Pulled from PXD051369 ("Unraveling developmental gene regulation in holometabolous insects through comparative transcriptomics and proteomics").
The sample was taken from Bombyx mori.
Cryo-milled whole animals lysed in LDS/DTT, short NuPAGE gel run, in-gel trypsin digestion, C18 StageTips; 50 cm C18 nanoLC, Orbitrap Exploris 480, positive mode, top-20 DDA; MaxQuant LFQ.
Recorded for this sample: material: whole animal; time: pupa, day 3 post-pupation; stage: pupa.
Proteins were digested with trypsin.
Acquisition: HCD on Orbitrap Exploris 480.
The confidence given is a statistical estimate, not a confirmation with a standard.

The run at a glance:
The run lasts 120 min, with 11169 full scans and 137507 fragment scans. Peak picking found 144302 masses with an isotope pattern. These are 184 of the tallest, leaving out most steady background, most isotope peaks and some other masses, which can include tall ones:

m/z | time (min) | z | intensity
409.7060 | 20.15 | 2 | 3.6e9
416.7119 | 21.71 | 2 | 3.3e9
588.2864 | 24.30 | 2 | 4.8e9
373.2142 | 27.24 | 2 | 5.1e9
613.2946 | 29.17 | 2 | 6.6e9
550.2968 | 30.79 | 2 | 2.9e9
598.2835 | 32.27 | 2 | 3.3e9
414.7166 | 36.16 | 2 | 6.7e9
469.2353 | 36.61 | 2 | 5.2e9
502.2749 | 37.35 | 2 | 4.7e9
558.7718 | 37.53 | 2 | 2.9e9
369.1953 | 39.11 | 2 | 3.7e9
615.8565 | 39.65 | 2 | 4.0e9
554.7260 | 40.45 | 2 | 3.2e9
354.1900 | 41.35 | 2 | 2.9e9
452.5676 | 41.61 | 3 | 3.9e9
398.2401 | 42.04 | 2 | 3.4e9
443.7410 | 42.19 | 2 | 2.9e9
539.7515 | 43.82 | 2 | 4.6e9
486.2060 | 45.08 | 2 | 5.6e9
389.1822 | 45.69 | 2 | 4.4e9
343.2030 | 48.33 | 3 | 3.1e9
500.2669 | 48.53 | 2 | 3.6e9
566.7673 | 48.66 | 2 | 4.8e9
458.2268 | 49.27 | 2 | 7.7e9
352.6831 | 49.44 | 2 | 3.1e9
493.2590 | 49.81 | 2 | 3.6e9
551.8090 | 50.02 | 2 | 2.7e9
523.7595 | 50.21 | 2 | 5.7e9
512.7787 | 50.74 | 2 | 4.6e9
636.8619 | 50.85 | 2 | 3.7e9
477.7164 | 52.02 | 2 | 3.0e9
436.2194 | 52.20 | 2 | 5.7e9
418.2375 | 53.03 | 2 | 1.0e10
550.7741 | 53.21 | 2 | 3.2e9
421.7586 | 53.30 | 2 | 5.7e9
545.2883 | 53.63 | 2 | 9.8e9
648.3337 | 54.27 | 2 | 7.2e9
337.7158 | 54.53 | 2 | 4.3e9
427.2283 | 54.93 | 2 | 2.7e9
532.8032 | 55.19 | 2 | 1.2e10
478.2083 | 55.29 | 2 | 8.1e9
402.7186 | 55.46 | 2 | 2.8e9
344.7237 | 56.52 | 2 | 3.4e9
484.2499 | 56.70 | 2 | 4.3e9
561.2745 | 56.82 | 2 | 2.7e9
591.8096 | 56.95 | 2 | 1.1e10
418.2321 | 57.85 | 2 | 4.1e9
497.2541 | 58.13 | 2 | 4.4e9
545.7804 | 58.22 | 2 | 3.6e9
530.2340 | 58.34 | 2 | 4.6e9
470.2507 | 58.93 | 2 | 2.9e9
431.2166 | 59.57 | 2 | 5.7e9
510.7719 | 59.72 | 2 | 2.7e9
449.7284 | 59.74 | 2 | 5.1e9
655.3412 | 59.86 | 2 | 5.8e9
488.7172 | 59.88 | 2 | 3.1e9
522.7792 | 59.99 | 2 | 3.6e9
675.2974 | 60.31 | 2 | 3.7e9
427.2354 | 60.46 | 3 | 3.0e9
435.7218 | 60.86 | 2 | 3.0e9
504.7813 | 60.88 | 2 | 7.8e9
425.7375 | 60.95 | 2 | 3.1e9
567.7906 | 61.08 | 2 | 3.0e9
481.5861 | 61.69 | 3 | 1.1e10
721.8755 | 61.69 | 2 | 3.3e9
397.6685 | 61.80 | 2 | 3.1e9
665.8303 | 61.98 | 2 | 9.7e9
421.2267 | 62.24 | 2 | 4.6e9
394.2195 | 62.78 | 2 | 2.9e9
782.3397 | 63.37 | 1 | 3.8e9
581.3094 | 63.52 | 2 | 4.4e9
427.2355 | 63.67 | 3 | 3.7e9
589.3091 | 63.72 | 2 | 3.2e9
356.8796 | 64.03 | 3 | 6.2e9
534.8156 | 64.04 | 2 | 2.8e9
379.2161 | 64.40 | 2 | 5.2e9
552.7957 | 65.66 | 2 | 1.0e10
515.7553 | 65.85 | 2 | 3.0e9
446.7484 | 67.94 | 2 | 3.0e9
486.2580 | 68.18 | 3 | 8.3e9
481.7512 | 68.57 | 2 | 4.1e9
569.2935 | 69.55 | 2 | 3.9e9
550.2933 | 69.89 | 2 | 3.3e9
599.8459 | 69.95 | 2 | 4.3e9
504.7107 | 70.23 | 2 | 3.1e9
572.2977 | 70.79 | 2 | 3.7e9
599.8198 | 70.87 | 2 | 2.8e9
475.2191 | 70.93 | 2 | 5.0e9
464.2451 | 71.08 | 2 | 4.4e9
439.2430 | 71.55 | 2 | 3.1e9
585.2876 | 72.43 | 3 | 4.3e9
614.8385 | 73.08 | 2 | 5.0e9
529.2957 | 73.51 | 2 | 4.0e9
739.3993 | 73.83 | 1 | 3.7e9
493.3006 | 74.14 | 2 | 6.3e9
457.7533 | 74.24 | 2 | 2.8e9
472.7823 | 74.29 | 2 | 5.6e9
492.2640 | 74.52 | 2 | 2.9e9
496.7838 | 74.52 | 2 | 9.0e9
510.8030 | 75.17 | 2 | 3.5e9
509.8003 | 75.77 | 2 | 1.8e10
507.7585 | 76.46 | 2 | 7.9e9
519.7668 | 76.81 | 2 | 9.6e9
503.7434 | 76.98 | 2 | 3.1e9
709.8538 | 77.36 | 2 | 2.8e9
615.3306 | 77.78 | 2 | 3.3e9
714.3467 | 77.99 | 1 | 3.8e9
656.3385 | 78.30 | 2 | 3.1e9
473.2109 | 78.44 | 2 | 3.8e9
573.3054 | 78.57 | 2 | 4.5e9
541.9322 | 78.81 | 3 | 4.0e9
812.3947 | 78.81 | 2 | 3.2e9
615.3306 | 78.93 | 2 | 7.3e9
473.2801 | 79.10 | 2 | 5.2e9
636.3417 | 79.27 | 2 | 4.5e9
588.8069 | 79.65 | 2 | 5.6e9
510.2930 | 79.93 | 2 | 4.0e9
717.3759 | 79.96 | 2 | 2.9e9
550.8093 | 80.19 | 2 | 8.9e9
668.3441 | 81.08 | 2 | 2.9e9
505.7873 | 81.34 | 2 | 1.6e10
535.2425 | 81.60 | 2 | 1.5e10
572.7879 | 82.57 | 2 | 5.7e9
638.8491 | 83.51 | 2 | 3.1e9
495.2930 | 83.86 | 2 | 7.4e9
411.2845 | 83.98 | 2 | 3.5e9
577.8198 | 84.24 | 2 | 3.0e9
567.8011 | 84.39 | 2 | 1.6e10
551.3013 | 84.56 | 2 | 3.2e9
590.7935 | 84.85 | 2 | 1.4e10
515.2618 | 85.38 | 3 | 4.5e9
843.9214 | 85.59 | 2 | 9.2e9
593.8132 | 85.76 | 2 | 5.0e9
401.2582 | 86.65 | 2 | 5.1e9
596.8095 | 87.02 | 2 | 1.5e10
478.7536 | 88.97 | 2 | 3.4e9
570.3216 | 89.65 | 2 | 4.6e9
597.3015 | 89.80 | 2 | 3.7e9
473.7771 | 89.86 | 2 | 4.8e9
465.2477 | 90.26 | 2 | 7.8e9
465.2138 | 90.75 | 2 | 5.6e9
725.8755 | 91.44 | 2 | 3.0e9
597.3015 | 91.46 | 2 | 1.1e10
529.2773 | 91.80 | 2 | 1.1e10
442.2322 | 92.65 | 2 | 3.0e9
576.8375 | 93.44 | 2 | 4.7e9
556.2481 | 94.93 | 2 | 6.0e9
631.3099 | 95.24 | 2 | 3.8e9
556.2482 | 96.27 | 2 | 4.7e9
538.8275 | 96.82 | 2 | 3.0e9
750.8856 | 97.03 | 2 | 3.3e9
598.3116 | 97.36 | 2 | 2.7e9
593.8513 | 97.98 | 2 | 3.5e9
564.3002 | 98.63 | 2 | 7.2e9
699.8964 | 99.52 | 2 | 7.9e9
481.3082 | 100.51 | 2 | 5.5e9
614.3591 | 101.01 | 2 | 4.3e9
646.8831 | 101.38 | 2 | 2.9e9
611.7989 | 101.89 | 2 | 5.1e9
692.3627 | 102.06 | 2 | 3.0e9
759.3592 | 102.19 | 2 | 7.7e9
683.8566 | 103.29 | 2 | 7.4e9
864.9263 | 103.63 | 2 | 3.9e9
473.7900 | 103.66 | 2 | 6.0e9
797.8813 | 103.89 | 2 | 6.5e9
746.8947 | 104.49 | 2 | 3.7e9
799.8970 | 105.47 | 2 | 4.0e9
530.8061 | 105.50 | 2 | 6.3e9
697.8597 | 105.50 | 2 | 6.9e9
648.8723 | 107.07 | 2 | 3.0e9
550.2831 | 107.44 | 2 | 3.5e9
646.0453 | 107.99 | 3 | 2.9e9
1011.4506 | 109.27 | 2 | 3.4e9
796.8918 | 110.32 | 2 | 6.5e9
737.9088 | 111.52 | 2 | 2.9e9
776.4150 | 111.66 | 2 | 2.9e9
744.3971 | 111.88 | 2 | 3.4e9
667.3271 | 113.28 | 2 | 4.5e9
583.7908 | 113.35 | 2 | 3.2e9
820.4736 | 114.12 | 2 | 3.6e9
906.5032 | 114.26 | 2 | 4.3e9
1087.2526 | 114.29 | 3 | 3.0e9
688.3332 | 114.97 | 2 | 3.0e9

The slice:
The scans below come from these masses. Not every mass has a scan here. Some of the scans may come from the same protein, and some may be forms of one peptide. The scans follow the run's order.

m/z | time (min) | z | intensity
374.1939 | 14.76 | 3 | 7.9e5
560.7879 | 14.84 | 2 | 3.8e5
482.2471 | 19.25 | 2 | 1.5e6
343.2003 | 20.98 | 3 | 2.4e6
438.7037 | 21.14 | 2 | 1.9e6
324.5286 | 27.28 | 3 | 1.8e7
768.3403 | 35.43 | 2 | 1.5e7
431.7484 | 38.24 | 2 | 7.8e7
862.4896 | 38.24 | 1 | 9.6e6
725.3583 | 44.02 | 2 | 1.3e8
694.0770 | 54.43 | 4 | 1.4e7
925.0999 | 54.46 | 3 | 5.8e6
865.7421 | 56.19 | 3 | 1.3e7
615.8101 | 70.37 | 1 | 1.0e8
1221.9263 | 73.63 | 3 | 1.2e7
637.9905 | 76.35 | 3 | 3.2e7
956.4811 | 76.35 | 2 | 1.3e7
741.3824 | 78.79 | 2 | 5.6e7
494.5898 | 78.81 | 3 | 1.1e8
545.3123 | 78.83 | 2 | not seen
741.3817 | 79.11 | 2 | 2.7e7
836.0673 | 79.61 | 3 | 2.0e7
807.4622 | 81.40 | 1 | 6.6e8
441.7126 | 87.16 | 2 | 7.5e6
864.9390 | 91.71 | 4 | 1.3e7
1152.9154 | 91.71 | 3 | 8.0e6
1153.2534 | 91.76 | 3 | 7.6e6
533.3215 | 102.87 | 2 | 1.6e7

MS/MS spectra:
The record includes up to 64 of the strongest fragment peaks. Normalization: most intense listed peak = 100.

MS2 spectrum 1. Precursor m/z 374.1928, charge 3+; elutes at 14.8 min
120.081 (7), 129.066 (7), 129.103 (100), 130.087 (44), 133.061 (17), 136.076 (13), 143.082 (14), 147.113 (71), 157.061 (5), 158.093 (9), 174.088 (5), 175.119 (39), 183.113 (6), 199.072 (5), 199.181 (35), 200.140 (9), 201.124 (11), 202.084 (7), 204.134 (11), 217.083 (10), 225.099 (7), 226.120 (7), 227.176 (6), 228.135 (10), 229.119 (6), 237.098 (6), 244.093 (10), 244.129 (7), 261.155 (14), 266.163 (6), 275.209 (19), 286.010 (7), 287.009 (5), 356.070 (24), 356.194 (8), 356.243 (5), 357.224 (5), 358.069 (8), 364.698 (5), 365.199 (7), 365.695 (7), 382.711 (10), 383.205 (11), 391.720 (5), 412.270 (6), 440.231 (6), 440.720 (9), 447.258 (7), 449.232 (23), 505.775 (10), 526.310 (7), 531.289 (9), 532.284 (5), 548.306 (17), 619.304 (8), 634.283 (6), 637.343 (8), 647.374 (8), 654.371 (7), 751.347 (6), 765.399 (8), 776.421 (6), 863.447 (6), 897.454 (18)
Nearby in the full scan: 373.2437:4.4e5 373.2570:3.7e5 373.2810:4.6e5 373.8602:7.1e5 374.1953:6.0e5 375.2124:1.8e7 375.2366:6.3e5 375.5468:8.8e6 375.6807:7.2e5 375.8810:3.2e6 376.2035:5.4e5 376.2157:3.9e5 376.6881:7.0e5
Hits:
1) AANSEVTGDKK via the M+1 peak, 0.98
Labelled peaks:
y1-18 129.10
y1-17 130.09
b2 143.08
y1 147.11
y2 275.21
y4 447.26
y5 548.31
y6 647.37
y7 776.42
y8 863.45

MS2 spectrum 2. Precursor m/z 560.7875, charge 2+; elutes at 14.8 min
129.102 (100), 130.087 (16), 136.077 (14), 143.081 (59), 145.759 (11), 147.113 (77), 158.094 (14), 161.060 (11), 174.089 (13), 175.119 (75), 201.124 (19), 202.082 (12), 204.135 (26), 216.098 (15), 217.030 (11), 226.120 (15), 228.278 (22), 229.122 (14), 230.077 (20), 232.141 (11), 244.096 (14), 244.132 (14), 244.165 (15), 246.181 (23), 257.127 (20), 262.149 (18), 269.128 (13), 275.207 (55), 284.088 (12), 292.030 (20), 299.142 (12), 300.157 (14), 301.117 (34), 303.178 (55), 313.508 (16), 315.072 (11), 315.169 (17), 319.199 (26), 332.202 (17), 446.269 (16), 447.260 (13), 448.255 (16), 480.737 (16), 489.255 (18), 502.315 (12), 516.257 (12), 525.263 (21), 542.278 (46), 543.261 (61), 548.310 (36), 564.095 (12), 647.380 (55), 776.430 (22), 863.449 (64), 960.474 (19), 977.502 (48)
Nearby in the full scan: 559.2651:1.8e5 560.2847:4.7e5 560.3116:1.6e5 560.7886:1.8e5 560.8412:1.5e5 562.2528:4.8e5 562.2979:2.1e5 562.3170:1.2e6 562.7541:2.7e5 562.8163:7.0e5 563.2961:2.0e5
Hits:
1) AANSEVTGDKK via the M+1 peak, 0.99
Labelled peaks:
y1-18 129.10
y1-17 130.09
b2 143.08
y1 147.11
b3 257.13
y2 275.21
y4 447.26
y9-17^2 480.74
y9^2 489.26
y10-17^2 516.26
y5 548.31
y6 647.38
y7 776.43
y8 863.45
y9-17 960.47
y9 977.50

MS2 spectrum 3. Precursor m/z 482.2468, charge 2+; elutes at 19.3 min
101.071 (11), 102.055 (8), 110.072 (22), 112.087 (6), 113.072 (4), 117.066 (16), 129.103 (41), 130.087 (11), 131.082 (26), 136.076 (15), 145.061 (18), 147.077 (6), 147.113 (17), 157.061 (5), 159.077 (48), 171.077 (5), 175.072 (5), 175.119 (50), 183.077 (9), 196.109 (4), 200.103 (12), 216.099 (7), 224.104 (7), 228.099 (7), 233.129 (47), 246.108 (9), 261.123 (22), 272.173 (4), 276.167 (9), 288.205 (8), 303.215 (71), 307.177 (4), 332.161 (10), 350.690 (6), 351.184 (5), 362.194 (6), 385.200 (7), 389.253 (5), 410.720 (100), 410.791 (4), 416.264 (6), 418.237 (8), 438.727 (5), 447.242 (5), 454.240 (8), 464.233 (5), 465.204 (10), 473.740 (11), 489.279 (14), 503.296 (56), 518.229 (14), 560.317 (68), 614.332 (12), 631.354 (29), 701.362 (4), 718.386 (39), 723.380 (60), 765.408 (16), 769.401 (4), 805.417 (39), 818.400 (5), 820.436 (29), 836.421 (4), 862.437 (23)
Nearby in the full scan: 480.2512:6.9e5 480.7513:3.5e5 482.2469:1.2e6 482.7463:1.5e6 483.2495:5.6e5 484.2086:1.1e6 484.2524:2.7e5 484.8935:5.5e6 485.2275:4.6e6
Hits:
1) TGSSQSQLR, 0.99
Labelled peaks:
imm Q 101.07
imm R-17 112.09
a2 131.08
b2 159.08
y1 175.12
b3-18 228.10
b3 246.11
y2 288.21
y5-18^2 307.18
y6-18^2 350.69
y6-17^2 351.18
y3 416.26
p-17^2 473.74
y4 503.30
y5-17 614.33
y5 631.35
y6-17 701.36
y6 718.39
y7 805.42
y8 862.44

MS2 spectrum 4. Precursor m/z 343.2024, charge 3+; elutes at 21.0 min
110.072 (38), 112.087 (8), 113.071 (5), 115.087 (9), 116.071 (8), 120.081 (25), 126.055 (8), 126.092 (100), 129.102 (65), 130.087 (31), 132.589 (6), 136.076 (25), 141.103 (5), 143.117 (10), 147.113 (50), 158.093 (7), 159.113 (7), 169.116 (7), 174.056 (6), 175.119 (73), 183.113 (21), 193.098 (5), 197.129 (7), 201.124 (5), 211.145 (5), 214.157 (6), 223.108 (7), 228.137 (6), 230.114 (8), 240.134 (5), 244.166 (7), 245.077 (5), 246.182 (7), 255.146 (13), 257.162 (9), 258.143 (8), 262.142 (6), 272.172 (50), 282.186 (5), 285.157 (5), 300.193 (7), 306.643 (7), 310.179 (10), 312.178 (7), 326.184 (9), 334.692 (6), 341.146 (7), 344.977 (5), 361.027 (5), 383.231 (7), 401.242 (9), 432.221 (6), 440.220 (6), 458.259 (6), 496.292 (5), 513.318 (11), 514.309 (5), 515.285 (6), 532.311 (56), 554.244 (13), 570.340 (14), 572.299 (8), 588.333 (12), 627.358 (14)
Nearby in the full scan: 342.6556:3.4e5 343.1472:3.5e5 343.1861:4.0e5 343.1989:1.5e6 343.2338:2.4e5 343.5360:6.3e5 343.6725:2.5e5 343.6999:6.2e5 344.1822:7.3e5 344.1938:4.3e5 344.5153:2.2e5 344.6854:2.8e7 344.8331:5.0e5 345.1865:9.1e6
Hits:
1) SLNLSQLPR, 0.95
Labelled peaks:
imm R-17 112.09
y1-17 158.09
y1 175.12
b2-18 183.11
b2 201.12
y2-17 255.15
y4^2 257.16
y2 272.17
y4-17 496.29
y4 513.32
b5 515.29

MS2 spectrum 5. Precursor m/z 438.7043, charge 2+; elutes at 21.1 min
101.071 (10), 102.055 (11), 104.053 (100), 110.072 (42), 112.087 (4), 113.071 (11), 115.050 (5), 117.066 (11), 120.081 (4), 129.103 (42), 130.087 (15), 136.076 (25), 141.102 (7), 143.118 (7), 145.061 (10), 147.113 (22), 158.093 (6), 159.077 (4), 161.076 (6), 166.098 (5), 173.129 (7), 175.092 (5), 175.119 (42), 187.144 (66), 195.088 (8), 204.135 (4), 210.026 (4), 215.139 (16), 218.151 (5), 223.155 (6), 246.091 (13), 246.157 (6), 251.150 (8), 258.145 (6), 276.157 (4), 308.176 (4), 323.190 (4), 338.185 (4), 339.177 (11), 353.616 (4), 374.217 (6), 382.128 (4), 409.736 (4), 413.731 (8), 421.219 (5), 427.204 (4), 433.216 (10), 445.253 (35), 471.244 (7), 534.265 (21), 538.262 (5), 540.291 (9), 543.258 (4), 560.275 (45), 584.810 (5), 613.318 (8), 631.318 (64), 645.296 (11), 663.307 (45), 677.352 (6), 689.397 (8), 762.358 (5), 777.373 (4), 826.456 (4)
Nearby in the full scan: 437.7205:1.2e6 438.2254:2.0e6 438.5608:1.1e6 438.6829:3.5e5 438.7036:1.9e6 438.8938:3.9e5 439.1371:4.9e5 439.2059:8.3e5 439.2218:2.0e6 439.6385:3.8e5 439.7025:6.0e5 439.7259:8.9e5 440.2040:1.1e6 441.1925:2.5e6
Hits:
1) GGMADAQAR, 0.99
Labelled peaks:
imm Q 101.07
imm M 104.05
imm R-17 112.09
b2 115.05
y1-17 158.09
y1 175.12
b3 246.09
y2 246.16
y3 374.22
y4 445.25
y5-17 543.26
y5 560.28
y6 631.32
y7 762.36

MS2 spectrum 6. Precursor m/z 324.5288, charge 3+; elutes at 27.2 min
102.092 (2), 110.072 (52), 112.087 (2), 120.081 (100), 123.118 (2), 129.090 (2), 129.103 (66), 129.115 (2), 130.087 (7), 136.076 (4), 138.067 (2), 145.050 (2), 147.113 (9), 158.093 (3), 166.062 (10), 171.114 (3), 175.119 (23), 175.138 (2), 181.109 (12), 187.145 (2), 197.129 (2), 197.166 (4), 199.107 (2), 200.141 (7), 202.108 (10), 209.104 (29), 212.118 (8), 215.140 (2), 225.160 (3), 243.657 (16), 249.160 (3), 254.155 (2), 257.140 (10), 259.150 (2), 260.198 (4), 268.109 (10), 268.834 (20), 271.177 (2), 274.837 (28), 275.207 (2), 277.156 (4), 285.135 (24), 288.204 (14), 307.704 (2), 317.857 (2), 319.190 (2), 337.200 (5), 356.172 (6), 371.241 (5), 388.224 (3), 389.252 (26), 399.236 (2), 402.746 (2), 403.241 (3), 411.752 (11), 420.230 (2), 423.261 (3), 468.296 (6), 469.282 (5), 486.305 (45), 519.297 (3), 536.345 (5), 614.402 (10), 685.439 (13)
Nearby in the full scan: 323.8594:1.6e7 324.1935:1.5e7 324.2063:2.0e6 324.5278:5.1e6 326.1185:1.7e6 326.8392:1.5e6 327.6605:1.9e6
Hits: no reliable match
A peptide near this m/z would explain some peaks: FHAKPTLR [z=3] - y1 175.12, b2 285.14, y2 288.20, b3 356.17, y3 389.25, y4 486.31, y5 614.40, y6 685.44

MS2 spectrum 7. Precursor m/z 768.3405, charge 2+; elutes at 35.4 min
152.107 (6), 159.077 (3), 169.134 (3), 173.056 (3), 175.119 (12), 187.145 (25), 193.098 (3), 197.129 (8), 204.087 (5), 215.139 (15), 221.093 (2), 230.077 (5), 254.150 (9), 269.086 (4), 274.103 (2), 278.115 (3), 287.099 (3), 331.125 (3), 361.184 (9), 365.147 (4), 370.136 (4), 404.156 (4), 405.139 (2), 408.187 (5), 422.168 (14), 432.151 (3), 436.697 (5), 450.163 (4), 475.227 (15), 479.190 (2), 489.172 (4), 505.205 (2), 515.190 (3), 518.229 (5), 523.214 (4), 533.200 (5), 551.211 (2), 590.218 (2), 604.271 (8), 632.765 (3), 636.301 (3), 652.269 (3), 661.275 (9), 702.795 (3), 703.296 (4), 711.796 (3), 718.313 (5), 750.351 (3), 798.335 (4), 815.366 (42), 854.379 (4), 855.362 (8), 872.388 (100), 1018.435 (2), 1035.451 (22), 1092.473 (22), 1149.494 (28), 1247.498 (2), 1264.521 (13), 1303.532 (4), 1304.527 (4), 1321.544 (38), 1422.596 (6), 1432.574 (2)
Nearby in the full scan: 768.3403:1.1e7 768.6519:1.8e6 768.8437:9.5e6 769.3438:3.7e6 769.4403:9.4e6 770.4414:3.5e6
Hits:
1) LTGN[+0.9840]GGYGPNENGER, 0.99
Labelled peaks:
int(TG) 159.08
int(GN[+0.9840]) 173.06
y1 175.12
a2 187.15
int(GY-28) 193.10
b2-18 197.13
b2 215.14
int(GY) 221.09
int(GN[+0.9840]G) 230.08
b3-18 254.15
int(TGN[+0.9840]) 274.10
int(GGY) 278.12
int(GN[+0.9840]GG) 287.10
int(TGN[+0.9840]G) 331.13
y3 361.18
y7^2 408.19
y8^2 436.70
y4 475.23
y9^2 518.23
y5 604.27
y12^2 632.77
y13-18^2 652.27
y13^2 661.28
y14-18^2 702.80
y14-18^2+i 703.30
y14^2 711.80
y6 718.31
y7-17 798.34
y7 815.37
y8-18 854.38
y8-17 855.36
y8 872.39
y9 1035.45
y10 1092.47
y11 1149.49
y12-17 1247.50
y12 1264.52
y13-18 1303.53
y13-17 1304.53
y13 1321.54
y14 1422.60

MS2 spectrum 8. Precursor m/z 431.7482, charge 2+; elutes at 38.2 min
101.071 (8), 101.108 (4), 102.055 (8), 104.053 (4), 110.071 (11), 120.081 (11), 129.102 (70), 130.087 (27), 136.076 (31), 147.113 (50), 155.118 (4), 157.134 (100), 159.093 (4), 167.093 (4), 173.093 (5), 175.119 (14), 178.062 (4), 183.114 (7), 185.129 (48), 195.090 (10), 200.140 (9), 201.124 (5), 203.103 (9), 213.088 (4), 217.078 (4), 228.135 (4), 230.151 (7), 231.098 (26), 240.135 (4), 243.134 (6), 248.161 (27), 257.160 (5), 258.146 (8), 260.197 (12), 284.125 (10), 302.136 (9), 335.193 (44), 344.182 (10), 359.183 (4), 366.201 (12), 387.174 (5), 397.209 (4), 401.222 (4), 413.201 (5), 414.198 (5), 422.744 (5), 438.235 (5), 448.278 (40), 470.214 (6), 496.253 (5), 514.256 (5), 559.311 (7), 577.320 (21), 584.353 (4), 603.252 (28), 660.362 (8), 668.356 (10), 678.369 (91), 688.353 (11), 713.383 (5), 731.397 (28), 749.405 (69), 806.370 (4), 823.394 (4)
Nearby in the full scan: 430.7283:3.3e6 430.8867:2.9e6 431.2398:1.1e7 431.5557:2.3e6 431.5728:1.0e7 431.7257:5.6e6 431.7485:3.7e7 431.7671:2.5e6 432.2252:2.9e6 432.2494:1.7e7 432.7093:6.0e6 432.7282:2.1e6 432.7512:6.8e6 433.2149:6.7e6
Hits:
1) LATELSTK, 0.99
Labelled peaks:
imm K 101.11
imm E 102.06
y1-18 129.10
y1-17 130.09
y1 147.11
a2 157.13
int(AT) 173.09
int(LS-18) 183.11
b2 185.13
int(LS) 201.12
int(TE-28) 203.10
int(TE-18) 213.09
y2-18 230.15
int(TE) 231.10
int(EL) 243.13
y2 248.16
int(ATE-18) 284.13
int(ATE) 302.14
y3 335.19
int(TEL) 344.18
y7-18^2 366.20
b4-18 397.21
p-18^2 422.74
y4 448.28
y5-18 559.31
y5 577.32
y6-18 660.36
y6 678.37
y7-18 731.40
y7 749.41

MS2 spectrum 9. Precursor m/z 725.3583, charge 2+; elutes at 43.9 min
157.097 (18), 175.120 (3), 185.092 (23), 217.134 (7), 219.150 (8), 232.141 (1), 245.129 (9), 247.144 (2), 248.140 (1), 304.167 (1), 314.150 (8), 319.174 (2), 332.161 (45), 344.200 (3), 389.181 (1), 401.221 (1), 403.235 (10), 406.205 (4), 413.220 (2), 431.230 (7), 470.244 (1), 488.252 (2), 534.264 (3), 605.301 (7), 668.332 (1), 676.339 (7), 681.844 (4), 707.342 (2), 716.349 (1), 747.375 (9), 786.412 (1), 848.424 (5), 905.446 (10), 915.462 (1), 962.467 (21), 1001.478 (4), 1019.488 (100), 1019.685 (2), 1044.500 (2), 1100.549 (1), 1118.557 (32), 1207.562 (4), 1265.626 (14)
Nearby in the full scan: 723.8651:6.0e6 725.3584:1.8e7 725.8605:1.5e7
Hits:
1) SPFVGGGTAAAQSSGR, 0.99
Labelled peaks:
a2 157.10
y1 175.12
b2 185.09
int(PF-28) 217.13
int(FV-28) 219.15
y2 232.14
int(PF) 245.13
int(FV) 247.14
a3 304.17
b3-18 314.15
y3 319.17
b3 332.16
int(PFV) 344.20
y4-17 389.18
int(PFVG) 401.22
a4 403.24
y4 406.21
b4-18 413.22
b4 431.23
b5-18 470.24
b5 488.25
y5 534.26
y6 605.30
y7 676.34
y15^2 681.84
p-18^2 716.35
y8 747.38
y9 848.42
y10 905.45
y11 962.47
y12-18 1001.48
y12 1019.49
y13-18 1100.55
y13 1118.56
y14 1265.63

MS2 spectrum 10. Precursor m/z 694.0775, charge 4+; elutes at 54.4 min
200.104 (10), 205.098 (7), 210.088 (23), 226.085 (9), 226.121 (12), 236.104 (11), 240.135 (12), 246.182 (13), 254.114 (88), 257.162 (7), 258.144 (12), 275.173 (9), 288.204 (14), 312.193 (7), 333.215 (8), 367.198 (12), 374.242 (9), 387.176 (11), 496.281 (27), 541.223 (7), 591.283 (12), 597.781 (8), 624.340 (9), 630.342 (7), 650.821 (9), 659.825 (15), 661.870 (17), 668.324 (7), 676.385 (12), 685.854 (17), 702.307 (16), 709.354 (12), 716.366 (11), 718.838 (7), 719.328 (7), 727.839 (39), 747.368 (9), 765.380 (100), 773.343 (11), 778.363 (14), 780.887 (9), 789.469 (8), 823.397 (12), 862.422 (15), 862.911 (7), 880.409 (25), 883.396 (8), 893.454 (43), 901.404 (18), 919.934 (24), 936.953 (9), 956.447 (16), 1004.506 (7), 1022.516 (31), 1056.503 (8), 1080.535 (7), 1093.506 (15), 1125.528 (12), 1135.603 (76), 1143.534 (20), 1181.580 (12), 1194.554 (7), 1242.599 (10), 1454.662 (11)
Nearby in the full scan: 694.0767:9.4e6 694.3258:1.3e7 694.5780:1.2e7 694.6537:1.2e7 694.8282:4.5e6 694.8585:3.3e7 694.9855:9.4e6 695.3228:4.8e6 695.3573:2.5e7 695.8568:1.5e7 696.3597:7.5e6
Hits:
1) GPGSTSSQAQIGFTPYTHGDASHDVQK, 0.90
Labelled peaks:
y2-18 257.16
y2-17 258.14
y2 275.17
y3 374.24
y11^2 597.78
b8 702.31
y13-18^2 718.84
y13-17^2 719.33
y13^2 727.84
b9 773.34
y14^2 778.36
y16^2 880.41
b10-18 883.40
b10 901.40
y17^2 936.95
y9 956.45
y10 1093.51
y11 1194.55
y13 1454.66

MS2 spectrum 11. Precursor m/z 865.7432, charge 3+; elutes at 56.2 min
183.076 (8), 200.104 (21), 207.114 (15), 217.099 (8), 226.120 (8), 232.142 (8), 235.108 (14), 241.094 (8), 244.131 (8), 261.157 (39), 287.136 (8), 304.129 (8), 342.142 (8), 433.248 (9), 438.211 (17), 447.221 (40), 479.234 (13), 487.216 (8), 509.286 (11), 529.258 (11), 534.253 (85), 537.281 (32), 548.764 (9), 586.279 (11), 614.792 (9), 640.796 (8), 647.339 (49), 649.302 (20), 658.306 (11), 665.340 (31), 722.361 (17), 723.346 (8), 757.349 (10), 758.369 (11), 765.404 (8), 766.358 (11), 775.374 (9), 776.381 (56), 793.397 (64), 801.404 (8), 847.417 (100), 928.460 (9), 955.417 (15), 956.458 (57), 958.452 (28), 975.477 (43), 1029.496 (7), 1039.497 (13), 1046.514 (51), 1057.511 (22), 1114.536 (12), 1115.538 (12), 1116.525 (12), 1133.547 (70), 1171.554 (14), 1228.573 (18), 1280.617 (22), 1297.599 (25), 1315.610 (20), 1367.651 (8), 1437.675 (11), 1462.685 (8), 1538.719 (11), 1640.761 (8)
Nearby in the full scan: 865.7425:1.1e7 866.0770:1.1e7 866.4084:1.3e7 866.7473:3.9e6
Hits:
1) AQTHVQGAYTGGGSFSAQAEISGENK, 0.99
Labelled peaks:
b2-17 183.08
b2 200.10
int(AY-28) 207.11
int(AY) 235.11
y2-17 244.13
y2 261.16
int(SAQ) 287.14
b4 438.21
y4 447.22
y9-18^2 479.23
a5 509.29
b10^2 529.26
y5 534.25
b5 537.28
b11-18^2 548.76
b12^2 586.28
b13^2 614.79
y6 647.34
b14-18^2 649.30
b14^2 658.31
b6 665.34
b7 722.36
y7-18 758.37
a8 765.40
b16-18^2 766.36
y7 776.38
b8 793.40
y8 847.42
a9 928.46
b9 956.46
y9-17 958.45
y9 975.48
y10-17 1029.50
b10-18 1039.50
y10 1046.51
b10 1057.51
b11 1114.54
y11-18 1115.54
y11-17 1116.53
y11 1133.55
b12 1171.55
b13 1228.57
y12 1280.62
b14-18 1297.60
b14 1315.61
y13 1367.65
b15 1462.69
y16 1538.72

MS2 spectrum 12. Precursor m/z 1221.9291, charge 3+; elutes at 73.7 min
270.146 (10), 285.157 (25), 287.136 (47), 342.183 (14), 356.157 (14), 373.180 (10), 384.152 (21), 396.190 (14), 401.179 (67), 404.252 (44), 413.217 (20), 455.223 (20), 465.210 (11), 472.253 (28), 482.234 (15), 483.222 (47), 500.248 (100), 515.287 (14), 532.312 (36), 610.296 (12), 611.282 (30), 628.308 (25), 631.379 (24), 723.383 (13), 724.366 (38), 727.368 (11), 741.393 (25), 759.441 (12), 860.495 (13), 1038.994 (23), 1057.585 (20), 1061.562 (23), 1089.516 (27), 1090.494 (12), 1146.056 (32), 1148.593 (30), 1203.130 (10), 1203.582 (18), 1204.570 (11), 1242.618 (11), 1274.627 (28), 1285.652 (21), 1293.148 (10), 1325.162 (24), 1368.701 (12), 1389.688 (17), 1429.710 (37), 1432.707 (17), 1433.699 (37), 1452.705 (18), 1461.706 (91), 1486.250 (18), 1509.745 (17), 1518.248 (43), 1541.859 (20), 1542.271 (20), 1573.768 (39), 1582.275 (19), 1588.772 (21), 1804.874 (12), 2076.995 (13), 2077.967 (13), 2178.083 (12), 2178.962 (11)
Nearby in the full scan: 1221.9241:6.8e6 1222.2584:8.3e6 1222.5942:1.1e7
Hits:
1) SQANVQLGSETGSILTGSQSEGVM[+15.9949]HSSNTQVQGSLK via the M+1 peak, 0.98
Labelled peaks:
int(ANV) 285.16
b3 287.14
b4-17 384.15
b4 401.18
y4 404.25
int(QANV) 413.22
a5 472.25
b5-18 482.23
b5-17 483.22
b5 500.25
y5-17 515.29
y5 532.31
b6-18 610.30
b6-17 611.28
b6 628.31
y6 631.38
b7-18 723.38
b7-17 724.37
b7 741.39
y7 759.44
y8 860.50
y20^2 1038.99
y10 1061.56
y21^2 1089.52
y22^2 1146.06
y11 1148.59
y25^2 1274.63
y12 1285.65
y26-64^2 1293.15
y26^2 1325.16
y13-64 1368.70
y27^2 1389.69
y13 1432.71
y13+i 1433.70
y29-18^2 1452.71
y29^2 1461.71
y30-64^2 1486.25
y30-17^2 1509.75
y30^2 1518.25
y31-17^2 1573.77
y31^2 1582.28
y15 1588.77
y17 1804.87
y20 2077.00

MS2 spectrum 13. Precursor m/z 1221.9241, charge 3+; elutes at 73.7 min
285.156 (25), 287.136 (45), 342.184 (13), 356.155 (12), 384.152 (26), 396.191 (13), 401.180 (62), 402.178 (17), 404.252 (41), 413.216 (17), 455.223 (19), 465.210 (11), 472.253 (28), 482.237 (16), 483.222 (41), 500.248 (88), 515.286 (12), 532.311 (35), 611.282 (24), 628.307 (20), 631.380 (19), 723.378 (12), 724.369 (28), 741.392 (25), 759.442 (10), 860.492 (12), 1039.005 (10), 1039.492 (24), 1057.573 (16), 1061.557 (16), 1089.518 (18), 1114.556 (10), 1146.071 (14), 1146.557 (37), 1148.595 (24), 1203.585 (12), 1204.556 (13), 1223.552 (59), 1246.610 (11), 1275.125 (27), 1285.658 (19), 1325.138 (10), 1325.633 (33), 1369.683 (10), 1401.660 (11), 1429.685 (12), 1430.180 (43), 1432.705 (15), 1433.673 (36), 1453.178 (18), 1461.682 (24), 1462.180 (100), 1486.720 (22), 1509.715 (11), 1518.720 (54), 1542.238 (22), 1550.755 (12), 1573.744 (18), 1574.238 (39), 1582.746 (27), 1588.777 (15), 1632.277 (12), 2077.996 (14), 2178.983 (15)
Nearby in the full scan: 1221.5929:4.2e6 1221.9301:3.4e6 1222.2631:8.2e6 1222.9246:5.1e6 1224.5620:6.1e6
Hits:
1) SQANVQLGSETGSILTGSQ[+0.9840]SEGVM[+15.9949]HSSNTQVQGSLK, 0.75
Labelled peaks:
int(ANV) 285.16
b3 287.14
b4-17 384.15
b4 401.18
y4 404.25
int(QANV) 413.22
a5 472.25
b5-18 482.24
b5-17 483.22
b5 500.25
y5-17 515.29
y5 532.31
b6-17 611.28
b6 628.31
y6 631.38
b7-18 723.38
b7-17 724.37
b7 741.39
y7 759.44
y8 860.49
y20^2 1039.49
y10 1061.56
y22^2 1146.56
y11 1148.60
y24^2 1246.61
y25^2 1275.13
y12 1285.66
y26^2 1325.63
y29-64^2 1430.18
y13 1432.71
y28^2 1433.67
b29^2 1453.18
y29^2 1462.18
y30-18^2 1509.72
y30^2 1518.72
y31-64^2 1550.76
y31-18^2 1573.74
y31-17^2 1574.24
y31^2 1582.75
y15 1588.78
y32^2 1632.28
y21 2178.98

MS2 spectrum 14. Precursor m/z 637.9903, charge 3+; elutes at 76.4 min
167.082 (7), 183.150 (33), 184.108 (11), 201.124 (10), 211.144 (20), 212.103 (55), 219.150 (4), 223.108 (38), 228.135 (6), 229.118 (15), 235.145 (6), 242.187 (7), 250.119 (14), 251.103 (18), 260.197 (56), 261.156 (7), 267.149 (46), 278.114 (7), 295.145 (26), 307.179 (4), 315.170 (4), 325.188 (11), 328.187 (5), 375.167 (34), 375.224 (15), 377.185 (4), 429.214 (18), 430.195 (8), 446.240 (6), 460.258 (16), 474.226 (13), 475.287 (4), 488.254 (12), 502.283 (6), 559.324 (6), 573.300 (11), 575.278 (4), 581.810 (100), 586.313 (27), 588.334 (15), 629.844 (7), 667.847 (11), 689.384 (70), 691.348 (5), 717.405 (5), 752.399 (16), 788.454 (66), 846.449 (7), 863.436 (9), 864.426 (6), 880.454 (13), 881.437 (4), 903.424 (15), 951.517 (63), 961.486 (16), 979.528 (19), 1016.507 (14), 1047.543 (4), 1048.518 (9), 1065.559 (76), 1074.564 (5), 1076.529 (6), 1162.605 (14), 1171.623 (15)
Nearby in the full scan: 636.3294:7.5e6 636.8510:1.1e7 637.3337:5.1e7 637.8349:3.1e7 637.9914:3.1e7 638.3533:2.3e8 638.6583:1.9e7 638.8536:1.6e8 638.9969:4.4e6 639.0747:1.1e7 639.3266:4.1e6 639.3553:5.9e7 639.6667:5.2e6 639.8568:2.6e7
Hits:
1) SYVEVYPIDESKPVMR, 0.90
Labelled peaks:
a2 223.11
b2 251.10
y5-17^2 307.18
y4 502.28
y10^2 586.31
y11^2 667.85
y6 717.41
y7 846.45
y8 961.49
b9-18 1048.52
y9 1074.56
y10 1171.62
Probable co-eluting peptide: LPNYVTNVDLK [z=2] - b2 211.14, y2 260.20, b3 325.19, y3 375.22, b4 488.25, y5 588.33, y6 689.38, y7 788.45, y8 951.52, b9 1016.51, y9 1065.56

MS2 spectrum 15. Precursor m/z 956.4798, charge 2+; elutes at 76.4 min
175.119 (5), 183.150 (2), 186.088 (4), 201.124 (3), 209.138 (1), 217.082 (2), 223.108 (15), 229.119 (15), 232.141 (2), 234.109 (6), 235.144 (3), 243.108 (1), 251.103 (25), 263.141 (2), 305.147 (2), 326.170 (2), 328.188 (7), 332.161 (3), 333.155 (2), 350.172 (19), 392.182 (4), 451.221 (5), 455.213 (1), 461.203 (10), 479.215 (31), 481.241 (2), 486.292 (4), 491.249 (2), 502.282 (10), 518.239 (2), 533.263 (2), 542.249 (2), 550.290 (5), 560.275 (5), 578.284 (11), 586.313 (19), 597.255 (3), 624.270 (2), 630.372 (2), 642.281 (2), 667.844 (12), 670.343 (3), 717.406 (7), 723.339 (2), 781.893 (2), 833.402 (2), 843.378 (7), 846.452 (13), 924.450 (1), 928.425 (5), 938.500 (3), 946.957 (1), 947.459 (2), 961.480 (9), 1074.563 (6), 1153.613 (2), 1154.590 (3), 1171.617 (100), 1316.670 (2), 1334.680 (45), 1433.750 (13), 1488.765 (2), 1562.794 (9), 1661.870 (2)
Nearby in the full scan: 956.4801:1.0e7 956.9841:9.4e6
Same neutral mass as scan 14, at another charge and at about the same time. Shared peaks include that scan's y4, y6, y7, y8, y9, y10, y10^2 and y11^2.
Hits:
1) SYVEVYPIDESKPVMR, 0.99
Labelled peaks:
y1 175.12
int(VE-28) 201.12
int(ES) 217.08
a2 223.11
int(VE) 229.12
int(YV-28) 235.14
b2 251.10
int(YV) 263.14
int(PID) 326.17
int(VEV) 328.19
b3-18 332.16
b3 350.17
int(YVE) 392.18
a4 451.22
int(PIDE) 455.21
b4-18 461.20
b4 479.22
y8^2 481.24
int(YVEV) 491.25
y4 502.28
int(PIDES) 542.25
a5 550.29
b5-18 560.28
b5 578.28
y10^2 586.31
y5 630.37
y11^2 667.84
int(PIDESK) 670.34
y6 717.41
b6-18 723.34
y13^2 781.89
y7 846.45
y8 961.48
y9 1074.56
y10-18 1153.61
y10-17 1154.59
y10 1171.62
y11-18 1316.67
y11 1334.68
y12 1433.75
y13 1562.79
y14 1661.87

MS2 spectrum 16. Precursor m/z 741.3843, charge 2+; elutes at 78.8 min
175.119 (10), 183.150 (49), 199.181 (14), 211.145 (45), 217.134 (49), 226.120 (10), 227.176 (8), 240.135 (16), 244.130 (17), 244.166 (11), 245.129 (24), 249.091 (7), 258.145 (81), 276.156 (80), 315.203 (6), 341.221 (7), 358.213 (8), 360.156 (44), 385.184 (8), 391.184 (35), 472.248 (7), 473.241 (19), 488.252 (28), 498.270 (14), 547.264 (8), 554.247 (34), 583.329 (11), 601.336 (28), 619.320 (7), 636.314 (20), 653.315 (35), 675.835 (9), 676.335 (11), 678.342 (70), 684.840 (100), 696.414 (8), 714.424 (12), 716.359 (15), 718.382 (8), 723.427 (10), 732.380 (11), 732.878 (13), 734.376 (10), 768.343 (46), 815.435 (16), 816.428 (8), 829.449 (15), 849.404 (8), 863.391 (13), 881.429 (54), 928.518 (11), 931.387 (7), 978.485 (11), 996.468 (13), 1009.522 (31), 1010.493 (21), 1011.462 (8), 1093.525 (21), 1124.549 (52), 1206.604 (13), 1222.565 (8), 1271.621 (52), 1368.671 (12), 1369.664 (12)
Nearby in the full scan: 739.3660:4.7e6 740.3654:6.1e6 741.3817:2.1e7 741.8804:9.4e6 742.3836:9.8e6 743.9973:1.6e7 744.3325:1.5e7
Hits:
1) LPFDKIDVYDEK, 0.99
Labelled peaks:
a2 183.15
b2 211.15
int(PF-28) 217.13
int(DK) 244.13
int(PF) 245.13
y2-18 258.15
y2 276.16
b3 358.21
int(PFD) 360.16
y3 391.18
b4 473.24
int(PFDK) 488.25
y4 554.25
b5-18 583.33
b5 601.34
y10^2 636.31
y5 653.32
y11-18^2 675.84
y11-18^2+i 676.34
y11^2 684.84
b6-18 696.41
b6 714.42
int(PFDKID) 716.36
p-18^2 732.38
p-18^2+i 732.88
y6 768.34
b7 829.45
y7 881.43
b8 928.52
y8 1009.52
y9 1124.55
b10 1206.60
y10 1271.62
y11 1368.67
y11+i 1369.66

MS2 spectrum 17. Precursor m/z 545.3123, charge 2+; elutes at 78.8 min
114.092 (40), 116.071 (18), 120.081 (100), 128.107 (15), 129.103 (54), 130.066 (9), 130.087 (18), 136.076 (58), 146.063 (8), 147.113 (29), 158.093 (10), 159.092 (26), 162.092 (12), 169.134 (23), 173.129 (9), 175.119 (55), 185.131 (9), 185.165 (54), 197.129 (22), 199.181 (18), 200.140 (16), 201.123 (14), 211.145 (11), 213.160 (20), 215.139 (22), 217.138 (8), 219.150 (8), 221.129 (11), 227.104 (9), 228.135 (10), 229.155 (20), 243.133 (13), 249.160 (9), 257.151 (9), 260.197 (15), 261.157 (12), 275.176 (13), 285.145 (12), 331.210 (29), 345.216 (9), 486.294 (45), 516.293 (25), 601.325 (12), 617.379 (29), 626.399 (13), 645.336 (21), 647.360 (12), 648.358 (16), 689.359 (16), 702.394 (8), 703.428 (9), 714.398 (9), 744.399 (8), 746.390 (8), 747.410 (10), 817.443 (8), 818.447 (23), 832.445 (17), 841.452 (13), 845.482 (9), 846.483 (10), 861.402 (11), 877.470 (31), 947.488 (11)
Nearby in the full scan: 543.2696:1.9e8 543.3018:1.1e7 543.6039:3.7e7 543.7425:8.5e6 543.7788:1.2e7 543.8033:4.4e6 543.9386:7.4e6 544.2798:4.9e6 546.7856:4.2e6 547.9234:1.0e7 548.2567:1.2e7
Hits:
1) IVYIDPELK, 0.95
Labelled peaks:
y1-18 129.10
y1-17 130.09
imm Y 136.08
y1 147.11
a2 185.17
b2 213.16
y2 260.20
y4 486.29
y5 601.33
y7 877.47

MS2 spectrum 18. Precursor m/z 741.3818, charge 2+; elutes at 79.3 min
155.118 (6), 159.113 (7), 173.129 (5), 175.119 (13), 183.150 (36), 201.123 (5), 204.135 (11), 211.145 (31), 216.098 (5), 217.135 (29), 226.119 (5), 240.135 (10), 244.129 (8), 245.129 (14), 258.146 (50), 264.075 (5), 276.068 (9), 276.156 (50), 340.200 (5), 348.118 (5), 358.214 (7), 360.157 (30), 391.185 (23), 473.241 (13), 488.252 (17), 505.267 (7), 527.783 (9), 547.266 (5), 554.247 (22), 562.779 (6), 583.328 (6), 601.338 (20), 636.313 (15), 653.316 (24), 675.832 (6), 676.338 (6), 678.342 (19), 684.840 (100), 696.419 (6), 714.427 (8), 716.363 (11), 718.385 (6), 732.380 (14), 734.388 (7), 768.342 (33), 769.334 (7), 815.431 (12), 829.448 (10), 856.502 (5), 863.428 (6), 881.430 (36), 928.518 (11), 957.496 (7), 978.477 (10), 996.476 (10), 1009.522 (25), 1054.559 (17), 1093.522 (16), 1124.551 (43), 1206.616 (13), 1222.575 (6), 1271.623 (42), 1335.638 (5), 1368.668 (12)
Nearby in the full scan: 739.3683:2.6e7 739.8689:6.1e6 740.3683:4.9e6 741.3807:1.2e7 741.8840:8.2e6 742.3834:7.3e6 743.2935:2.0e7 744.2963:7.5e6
Same precursor as scan 16. The peaks in common include that scan's y6, y7, y8, y9, y10, y10^2, y11 and y11^2.
Hits:
1) LPFDKIDVYDEK, 0.99
Labelled peaks:
a2 183.15
b2 211.15
int(PF-28) 217.14
int(DK) 244.13
int(PF) 245.13
y2-18 258.15
y2 276.16
b3-18 340.20
b3 358.21
int(PFD) 360.16
y3 391.19
b4 473.24
int(PFDK) 488.25
y8^2 505.27
y4 554.25
y9^2 562.78
b5-18 583.33
b5 601.34
y10^2 636.31
y5 653.32
y11-18^2 675.83
y11-18^2+i 676.34
y11^2 684.84
b6 714.43
int(PFDKID) 716.36
p-18^2 732.38
y6 768.34
b7 829.45
y7 881.43
b8 928.52
y8 1009.52
y9 1124.55
b10 1206.62
y10 1271.62
y11 1368.67

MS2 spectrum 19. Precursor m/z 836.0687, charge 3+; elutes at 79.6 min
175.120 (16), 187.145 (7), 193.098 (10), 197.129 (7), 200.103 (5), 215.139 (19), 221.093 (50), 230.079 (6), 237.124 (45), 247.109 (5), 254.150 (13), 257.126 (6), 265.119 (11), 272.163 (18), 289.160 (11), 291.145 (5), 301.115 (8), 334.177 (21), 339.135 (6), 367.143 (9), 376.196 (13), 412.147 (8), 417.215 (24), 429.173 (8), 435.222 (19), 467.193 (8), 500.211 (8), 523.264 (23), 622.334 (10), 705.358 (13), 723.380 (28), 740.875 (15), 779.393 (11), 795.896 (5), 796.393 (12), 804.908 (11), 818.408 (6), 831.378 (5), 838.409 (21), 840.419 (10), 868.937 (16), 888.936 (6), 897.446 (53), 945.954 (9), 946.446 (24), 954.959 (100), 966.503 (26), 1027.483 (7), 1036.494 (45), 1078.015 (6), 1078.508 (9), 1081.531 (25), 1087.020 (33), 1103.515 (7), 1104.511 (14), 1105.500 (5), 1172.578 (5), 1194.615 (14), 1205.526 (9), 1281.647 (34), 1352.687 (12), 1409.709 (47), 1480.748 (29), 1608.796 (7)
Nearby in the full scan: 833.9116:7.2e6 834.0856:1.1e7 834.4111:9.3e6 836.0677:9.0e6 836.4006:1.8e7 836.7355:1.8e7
Hits:
1) YGITYN[+0.9840]GGAQAGASLDKDTVFSNR, 0.99
Labelled peaks:
y1 175.12
int(IT-28) 187.15
a2 193.10
int(IT-18) 197.13
int(AQ) 200.10
int(IT) 215.14
b2 221.09
int(N[+0.9840]GG) 230.08
int(TY-28) 237.12
int(TY-18) 247.11
int(GIT-18) 254.15
int(GAQ) 257.13
int(TY) 265.12
int(GIT) 272.16
y2 289.16
int(N[+0.9840]GGA) 301.12
b3 334.18
y3 376.20
b4-18 417.22
b4 435.22
y4 523.26
y5 622.33
y13^2 705.36
y6 723.38
y14^2 740.88
y15-18^2 795.90
y15-17^2 796.39
y15^2 804.91
y7 838.41
y16^2 840.42
y17^2 868.94
y18-17^2 888.94
y18^2 897.45
y19-18^2 945.95
y19-17^2 946.45
y19^2 954.96
y8 966.50
y20-18^2 1027.48
y20^2 1036.49
y21-18^2 1078.02
y21-17^2 1078.51
y9 1081.53
y21^2 1087.02
y10 1194.62
y11 1281.65
y12 1352.69
y13 1409.71
y14 1480.75
y15 1608.80

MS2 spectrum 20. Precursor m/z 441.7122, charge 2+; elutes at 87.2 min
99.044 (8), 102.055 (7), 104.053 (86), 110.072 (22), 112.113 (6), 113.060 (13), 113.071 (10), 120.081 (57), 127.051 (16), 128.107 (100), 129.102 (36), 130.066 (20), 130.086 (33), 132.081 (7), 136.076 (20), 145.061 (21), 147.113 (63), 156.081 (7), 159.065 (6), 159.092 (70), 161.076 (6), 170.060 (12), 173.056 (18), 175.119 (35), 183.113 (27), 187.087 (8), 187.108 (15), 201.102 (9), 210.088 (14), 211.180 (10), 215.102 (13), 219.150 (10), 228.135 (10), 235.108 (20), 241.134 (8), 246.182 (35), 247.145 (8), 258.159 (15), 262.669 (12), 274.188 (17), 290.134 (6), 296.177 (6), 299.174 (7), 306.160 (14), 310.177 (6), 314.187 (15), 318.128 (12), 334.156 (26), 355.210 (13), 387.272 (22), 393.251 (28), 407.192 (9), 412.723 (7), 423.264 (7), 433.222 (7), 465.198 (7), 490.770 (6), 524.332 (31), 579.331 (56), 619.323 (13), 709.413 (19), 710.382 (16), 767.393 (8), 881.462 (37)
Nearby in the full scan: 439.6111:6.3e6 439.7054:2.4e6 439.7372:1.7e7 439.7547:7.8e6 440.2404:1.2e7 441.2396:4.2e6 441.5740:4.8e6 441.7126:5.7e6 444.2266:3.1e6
Hits:
1) DGMWFVK, 0.99
Labelled peaks:
imm M 104.05
imm F 120.08
y1-18 129.10
y1-17 130.09
a2 145.06
y1 147.11
imm W 159.09
b2 173.06
y2 246.18
y3 393.25
int(WFV) 433.22
int(MWF) 465.20
y4 579.33
y6 767.39

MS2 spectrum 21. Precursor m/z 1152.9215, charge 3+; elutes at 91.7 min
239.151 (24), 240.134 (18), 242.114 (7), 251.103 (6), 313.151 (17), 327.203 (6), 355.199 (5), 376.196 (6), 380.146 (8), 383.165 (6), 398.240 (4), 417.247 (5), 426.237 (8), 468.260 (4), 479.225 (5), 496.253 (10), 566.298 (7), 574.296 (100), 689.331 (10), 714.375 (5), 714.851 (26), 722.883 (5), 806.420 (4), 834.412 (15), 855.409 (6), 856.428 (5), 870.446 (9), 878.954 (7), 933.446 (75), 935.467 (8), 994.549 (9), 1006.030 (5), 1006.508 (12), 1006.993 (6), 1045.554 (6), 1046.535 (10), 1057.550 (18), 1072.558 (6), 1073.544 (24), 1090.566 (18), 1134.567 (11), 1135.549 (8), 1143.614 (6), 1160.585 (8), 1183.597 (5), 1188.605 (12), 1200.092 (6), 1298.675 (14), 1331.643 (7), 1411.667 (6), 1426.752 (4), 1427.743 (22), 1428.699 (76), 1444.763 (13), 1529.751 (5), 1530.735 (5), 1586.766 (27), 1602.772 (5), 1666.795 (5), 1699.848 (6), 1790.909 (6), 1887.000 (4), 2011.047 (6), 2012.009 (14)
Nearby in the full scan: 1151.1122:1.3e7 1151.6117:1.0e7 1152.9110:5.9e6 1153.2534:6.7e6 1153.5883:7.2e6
Hits:
1) QKPLGDSHGGIPSGLPSGAIGTPGNNLPFDPTGGSR via the M+1 peak, 0.90
Labelled peaks:
b2-18 239.15
b2-17 240.13
int(PSG) 242.11
int(PSGA) 313.15
int(GIPS) 355.20
y4 376.20
int(PSGAI) 426.24
int(PGNNL) 496.25
y6 574.30
y7 689.33
b15-17^2 714.38
y14^2 714.85
b15^2 722.88
b17-17^2 806.42
b19-17^2 870.45
b19^2 878.95
y9 933.45
b22-17^2 1006.03
y21^2 1006.51
y10 1046.54
b11-18 1072.56
b11-17 1073.54
b11 1090.57
y11 1160.59
y25^2 1183.60
y13 1331.64
y14-17 1411.67
b15-18 1426.75
b15-17 1427.74
y14 1428.70
b15 1444.76
y15 1529.75
y16 1586.77
y17 1699.85
b22-17 2011.05
y21 2012.01

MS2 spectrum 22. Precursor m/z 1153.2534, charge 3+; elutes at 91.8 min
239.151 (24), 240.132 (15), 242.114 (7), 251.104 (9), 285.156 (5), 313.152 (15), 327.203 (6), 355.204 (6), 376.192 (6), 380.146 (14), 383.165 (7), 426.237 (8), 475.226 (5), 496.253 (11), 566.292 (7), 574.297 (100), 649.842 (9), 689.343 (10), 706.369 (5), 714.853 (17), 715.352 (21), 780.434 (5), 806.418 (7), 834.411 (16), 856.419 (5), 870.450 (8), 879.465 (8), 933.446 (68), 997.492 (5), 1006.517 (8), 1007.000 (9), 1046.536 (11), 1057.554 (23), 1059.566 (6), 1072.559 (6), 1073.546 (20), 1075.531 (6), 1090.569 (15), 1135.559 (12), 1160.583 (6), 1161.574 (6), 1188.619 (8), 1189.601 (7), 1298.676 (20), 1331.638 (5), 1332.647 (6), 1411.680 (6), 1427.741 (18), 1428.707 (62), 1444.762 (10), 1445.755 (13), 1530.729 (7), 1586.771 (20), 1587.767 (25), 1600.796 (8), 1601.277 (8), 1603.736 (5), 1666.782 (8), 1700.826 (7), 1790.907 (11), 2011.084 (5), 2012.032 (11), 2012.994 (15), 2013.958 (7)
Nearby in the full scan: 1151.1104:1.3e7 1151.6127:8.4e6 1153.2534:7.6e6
Hits:
1) QKPLGDSHGGIPSGLPSGAIGTPGNNLPFDPTGGSR via the M+2 peak, 0.90
Labelled peaks:
b2-18 239.15
b2-17 240.13
int(PSG) 242.11
int(PSGA) 313.15
y4 376.19
int(PSGAI) 426.24
int(PGNNL) 496.25
y6 574.30
y14^2 714.85
y14^2+i 715.35
b17-17^2 806.42
b19-17^2 870.45
y9 933.45
y21-18^2 997.49
y21^2 1006.52
y10 1046.54
b11-18 1072.56
b11-17 1073.55
b11 1090.57
y11 1160.58
y13 1331.64
y13+i 1332.65
y14-17 1411.68
b15-17 1427.74
y14 1428.71
b15 1444.76
b15+i 1445.76
y16 1586.77
y16+i 1587.77

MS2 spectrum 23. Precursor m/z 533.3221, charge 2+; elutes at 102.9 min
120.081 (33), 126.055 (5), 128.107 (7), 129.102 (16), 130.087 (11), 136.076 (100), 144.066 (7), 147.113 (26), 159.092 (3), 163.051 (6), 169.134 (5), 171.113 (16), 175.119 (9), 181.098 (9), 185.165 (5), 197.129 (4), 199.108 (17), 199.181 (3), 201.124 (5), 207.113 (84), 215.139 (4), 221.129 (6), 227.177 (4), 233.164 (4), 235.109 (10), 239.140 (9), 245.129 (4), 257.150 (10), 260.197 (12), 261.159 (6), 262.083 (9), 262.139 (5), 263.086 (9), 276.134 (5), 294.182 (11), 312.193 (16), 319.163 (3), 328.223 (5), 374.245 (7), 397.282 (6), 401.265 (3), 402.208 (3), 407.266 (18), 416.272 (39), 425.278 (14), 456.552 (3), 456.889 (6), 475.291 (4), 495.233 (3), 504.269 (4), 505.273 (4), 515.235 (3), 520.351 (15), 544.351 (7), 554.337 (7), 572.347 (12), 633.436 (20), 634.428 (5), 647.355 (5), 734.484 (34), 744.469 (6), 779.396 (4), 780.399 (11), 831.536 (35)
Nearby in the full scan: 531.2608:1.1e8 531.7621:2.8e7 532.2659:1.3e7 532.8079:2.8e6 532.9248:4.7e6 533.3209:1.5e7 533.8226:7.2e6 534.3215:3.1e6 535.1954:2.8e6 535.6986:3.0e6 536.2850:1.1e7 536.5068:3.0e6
Hits:
1) AYPTILFLK, 0.99
Labelled peaks:
imm F 120.08
y1-18 129.10
y1-17 130.09
imm Y 136.08
y1 147.11
int(PT-28) 171.11
int(PT-18) 181.10
int(TI-18) 197.13
int(PT) 199.11
int(IL-28) 199.18
a2 207.11
int(TI) 215.14
int(IL) 227.18
int(LF-28) 233.16
b2 235.11
y2 260.20
int(LF) 261.16
int(PTI-18) 294.18
int(PTI) 312.19
int(TIL) 328.22
int(ILF) 374.25
y3 407.27
y7^2 416.27
int(PTIL) 425.28
int(TILF) 475.29
y4 520.35
int(PTILF) 572.35
y5 633.44
y6 734.48
y7 831.54

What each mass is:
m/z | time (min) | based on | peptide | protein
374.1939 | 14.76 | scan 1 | AANSEVTGDKK via the M+1 peak | Uncharacterized protein (A0A8R2GBH3)
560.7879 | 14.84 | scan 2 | AANSEVTGDKK via the M+1 peak | Uncharacterized protein (A0A8R2GBH3)
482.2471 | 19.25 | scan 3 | TGSSQSQLR | Uncharacterized protein (A0A8R2GBH3)
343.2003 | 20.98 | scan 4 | SLNLSQLPR | Mitogen-activated protein kinase-binding protein 1 (A0A8R2R7Q8)
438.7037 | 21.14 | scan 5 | GGMADAQAR | Uncharacterized protein (A0A8R2GBH3)
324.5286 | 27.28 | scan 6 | unknown | -
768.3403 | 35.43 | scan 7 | LTGN[+0.9840]GGYGPNENGER | Uncharacterized protein (A0A8R2GBH3)
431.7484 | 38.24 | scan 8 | LATELSTK | Uncharacterized protein (A0A8R2GBH3)
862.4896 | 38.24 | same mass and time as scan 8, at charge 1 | LATELSTK | Uncharacterized protein (A0A8R2GBH3)
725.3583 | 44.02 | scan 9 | SPFVGGGTAAAQSSGR | Uncharacterized protein (A0A8R2GBH3)
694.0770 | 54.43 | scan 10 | GPGSTSSQAQIGFTPYTHGDASHDVQK | Uncharacterized protein (A0A8R2GBH3)
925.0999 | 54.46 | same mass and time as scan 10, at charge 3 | GPGSTSSQAQIGFTPYTHGDASHDVQK | Uncharacterized protein (A0A8R2GBH3)
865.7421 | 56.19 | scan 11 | AQTHVQGAYTGGGSFSAQAEISGENK | Uncharacterized protein (A0A8R2GBH3)
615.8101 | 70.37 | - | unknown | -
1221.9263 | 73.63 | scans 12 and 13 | SQANVQLGSETGSILTGSQSEGVM[+15.9949]HSSNTQVQGSLK via the M+1 peak | Uncharacterized protein (A0A8R2GBH3)
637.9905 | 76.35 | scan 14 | SYVEVYPIDESKPVMR | Uncharacterized protein (A0A8R2GBH3)
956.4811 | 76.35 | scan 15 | SYVEVYPIDESKPVMR | Uncharacterized protein (A0A8R2GBH3)
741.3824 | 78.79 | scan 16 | LPFDKIDVYDEK | Uncharacterized protein (A0A8R2GBH3)
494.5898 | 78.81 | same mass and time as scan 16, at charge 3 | LPFDKIDVYDEK | Uncharacterized protein (A0A8R2GBH3)
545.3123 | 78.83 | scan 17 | IVYIDPELK | Mitogen-activated protein kinase-binding protein 1 (A0A8R2R7Q8)
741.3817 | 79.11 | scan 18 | LPFDKIDVYDEK | Uncharacterized protein (A0A8R2GBH3)
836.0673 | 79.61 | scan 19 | YGITYN[+0.9840]GGAQAGASLDKDTVFSNR | Uncharacterized protein (A0A8R2GBH3)
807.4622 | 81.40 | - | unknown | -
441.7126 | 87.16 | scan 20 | DGMWFVK | Thioredoxin domain-containing protein (A0A8R1WKG5)
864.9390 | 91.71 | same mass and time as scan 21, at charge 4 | QKPLGDSHGGIPSGLPSGAIGTPGNNLPFDPTGGSR via the M+1 peak | Uncharacterized protein (A0A8R2GBH3)
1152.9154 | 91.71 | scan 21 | QKPLGDSHGGIPSGLPSGAIGTPGNNLPFDPTGGSR via the M+1 peak | Uncharacterized protein (A0A8R2GBH3)
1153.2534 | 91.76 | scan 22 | QKPLGDSHGGIPSGLPSGAIGTPGNNLPFDPTGGSR via the M+2 peak | Uncharacterized protein (A0A8R2GBH3)
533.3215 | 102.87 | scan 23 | AYPTILFLK | Thioredoxin domain-containing protein (A0A8R1WKG5)

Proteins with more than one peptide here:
- Scans 1, 2, 3, 5, 7, 8, 9, 10, 11, 12, 14, 15, 16, 18, 19, 21 and 22: 13 peptides of Uncharacterized protein (A0A8R2GBH3). These scans cover residues 67-74, 94-109, 216-266, 1165-1201, 1216-1312 and 1317-1352 of its 1704 residues. Scan 13 may belong here too.
- Scans 4 and 17: 2 peptides of Mitogen-activated protein kinase-binding protein 1 (A0A8R2R7Q8). These scans cover residues 440-448 and 854-862 of its 2298 residues.
- Scans 20 and 23: 2 peptides of Thioredoxin domain-containing protein (A0A8R1WKG5). These scans cover residues 36-42 and 91-99 of its 425 residues.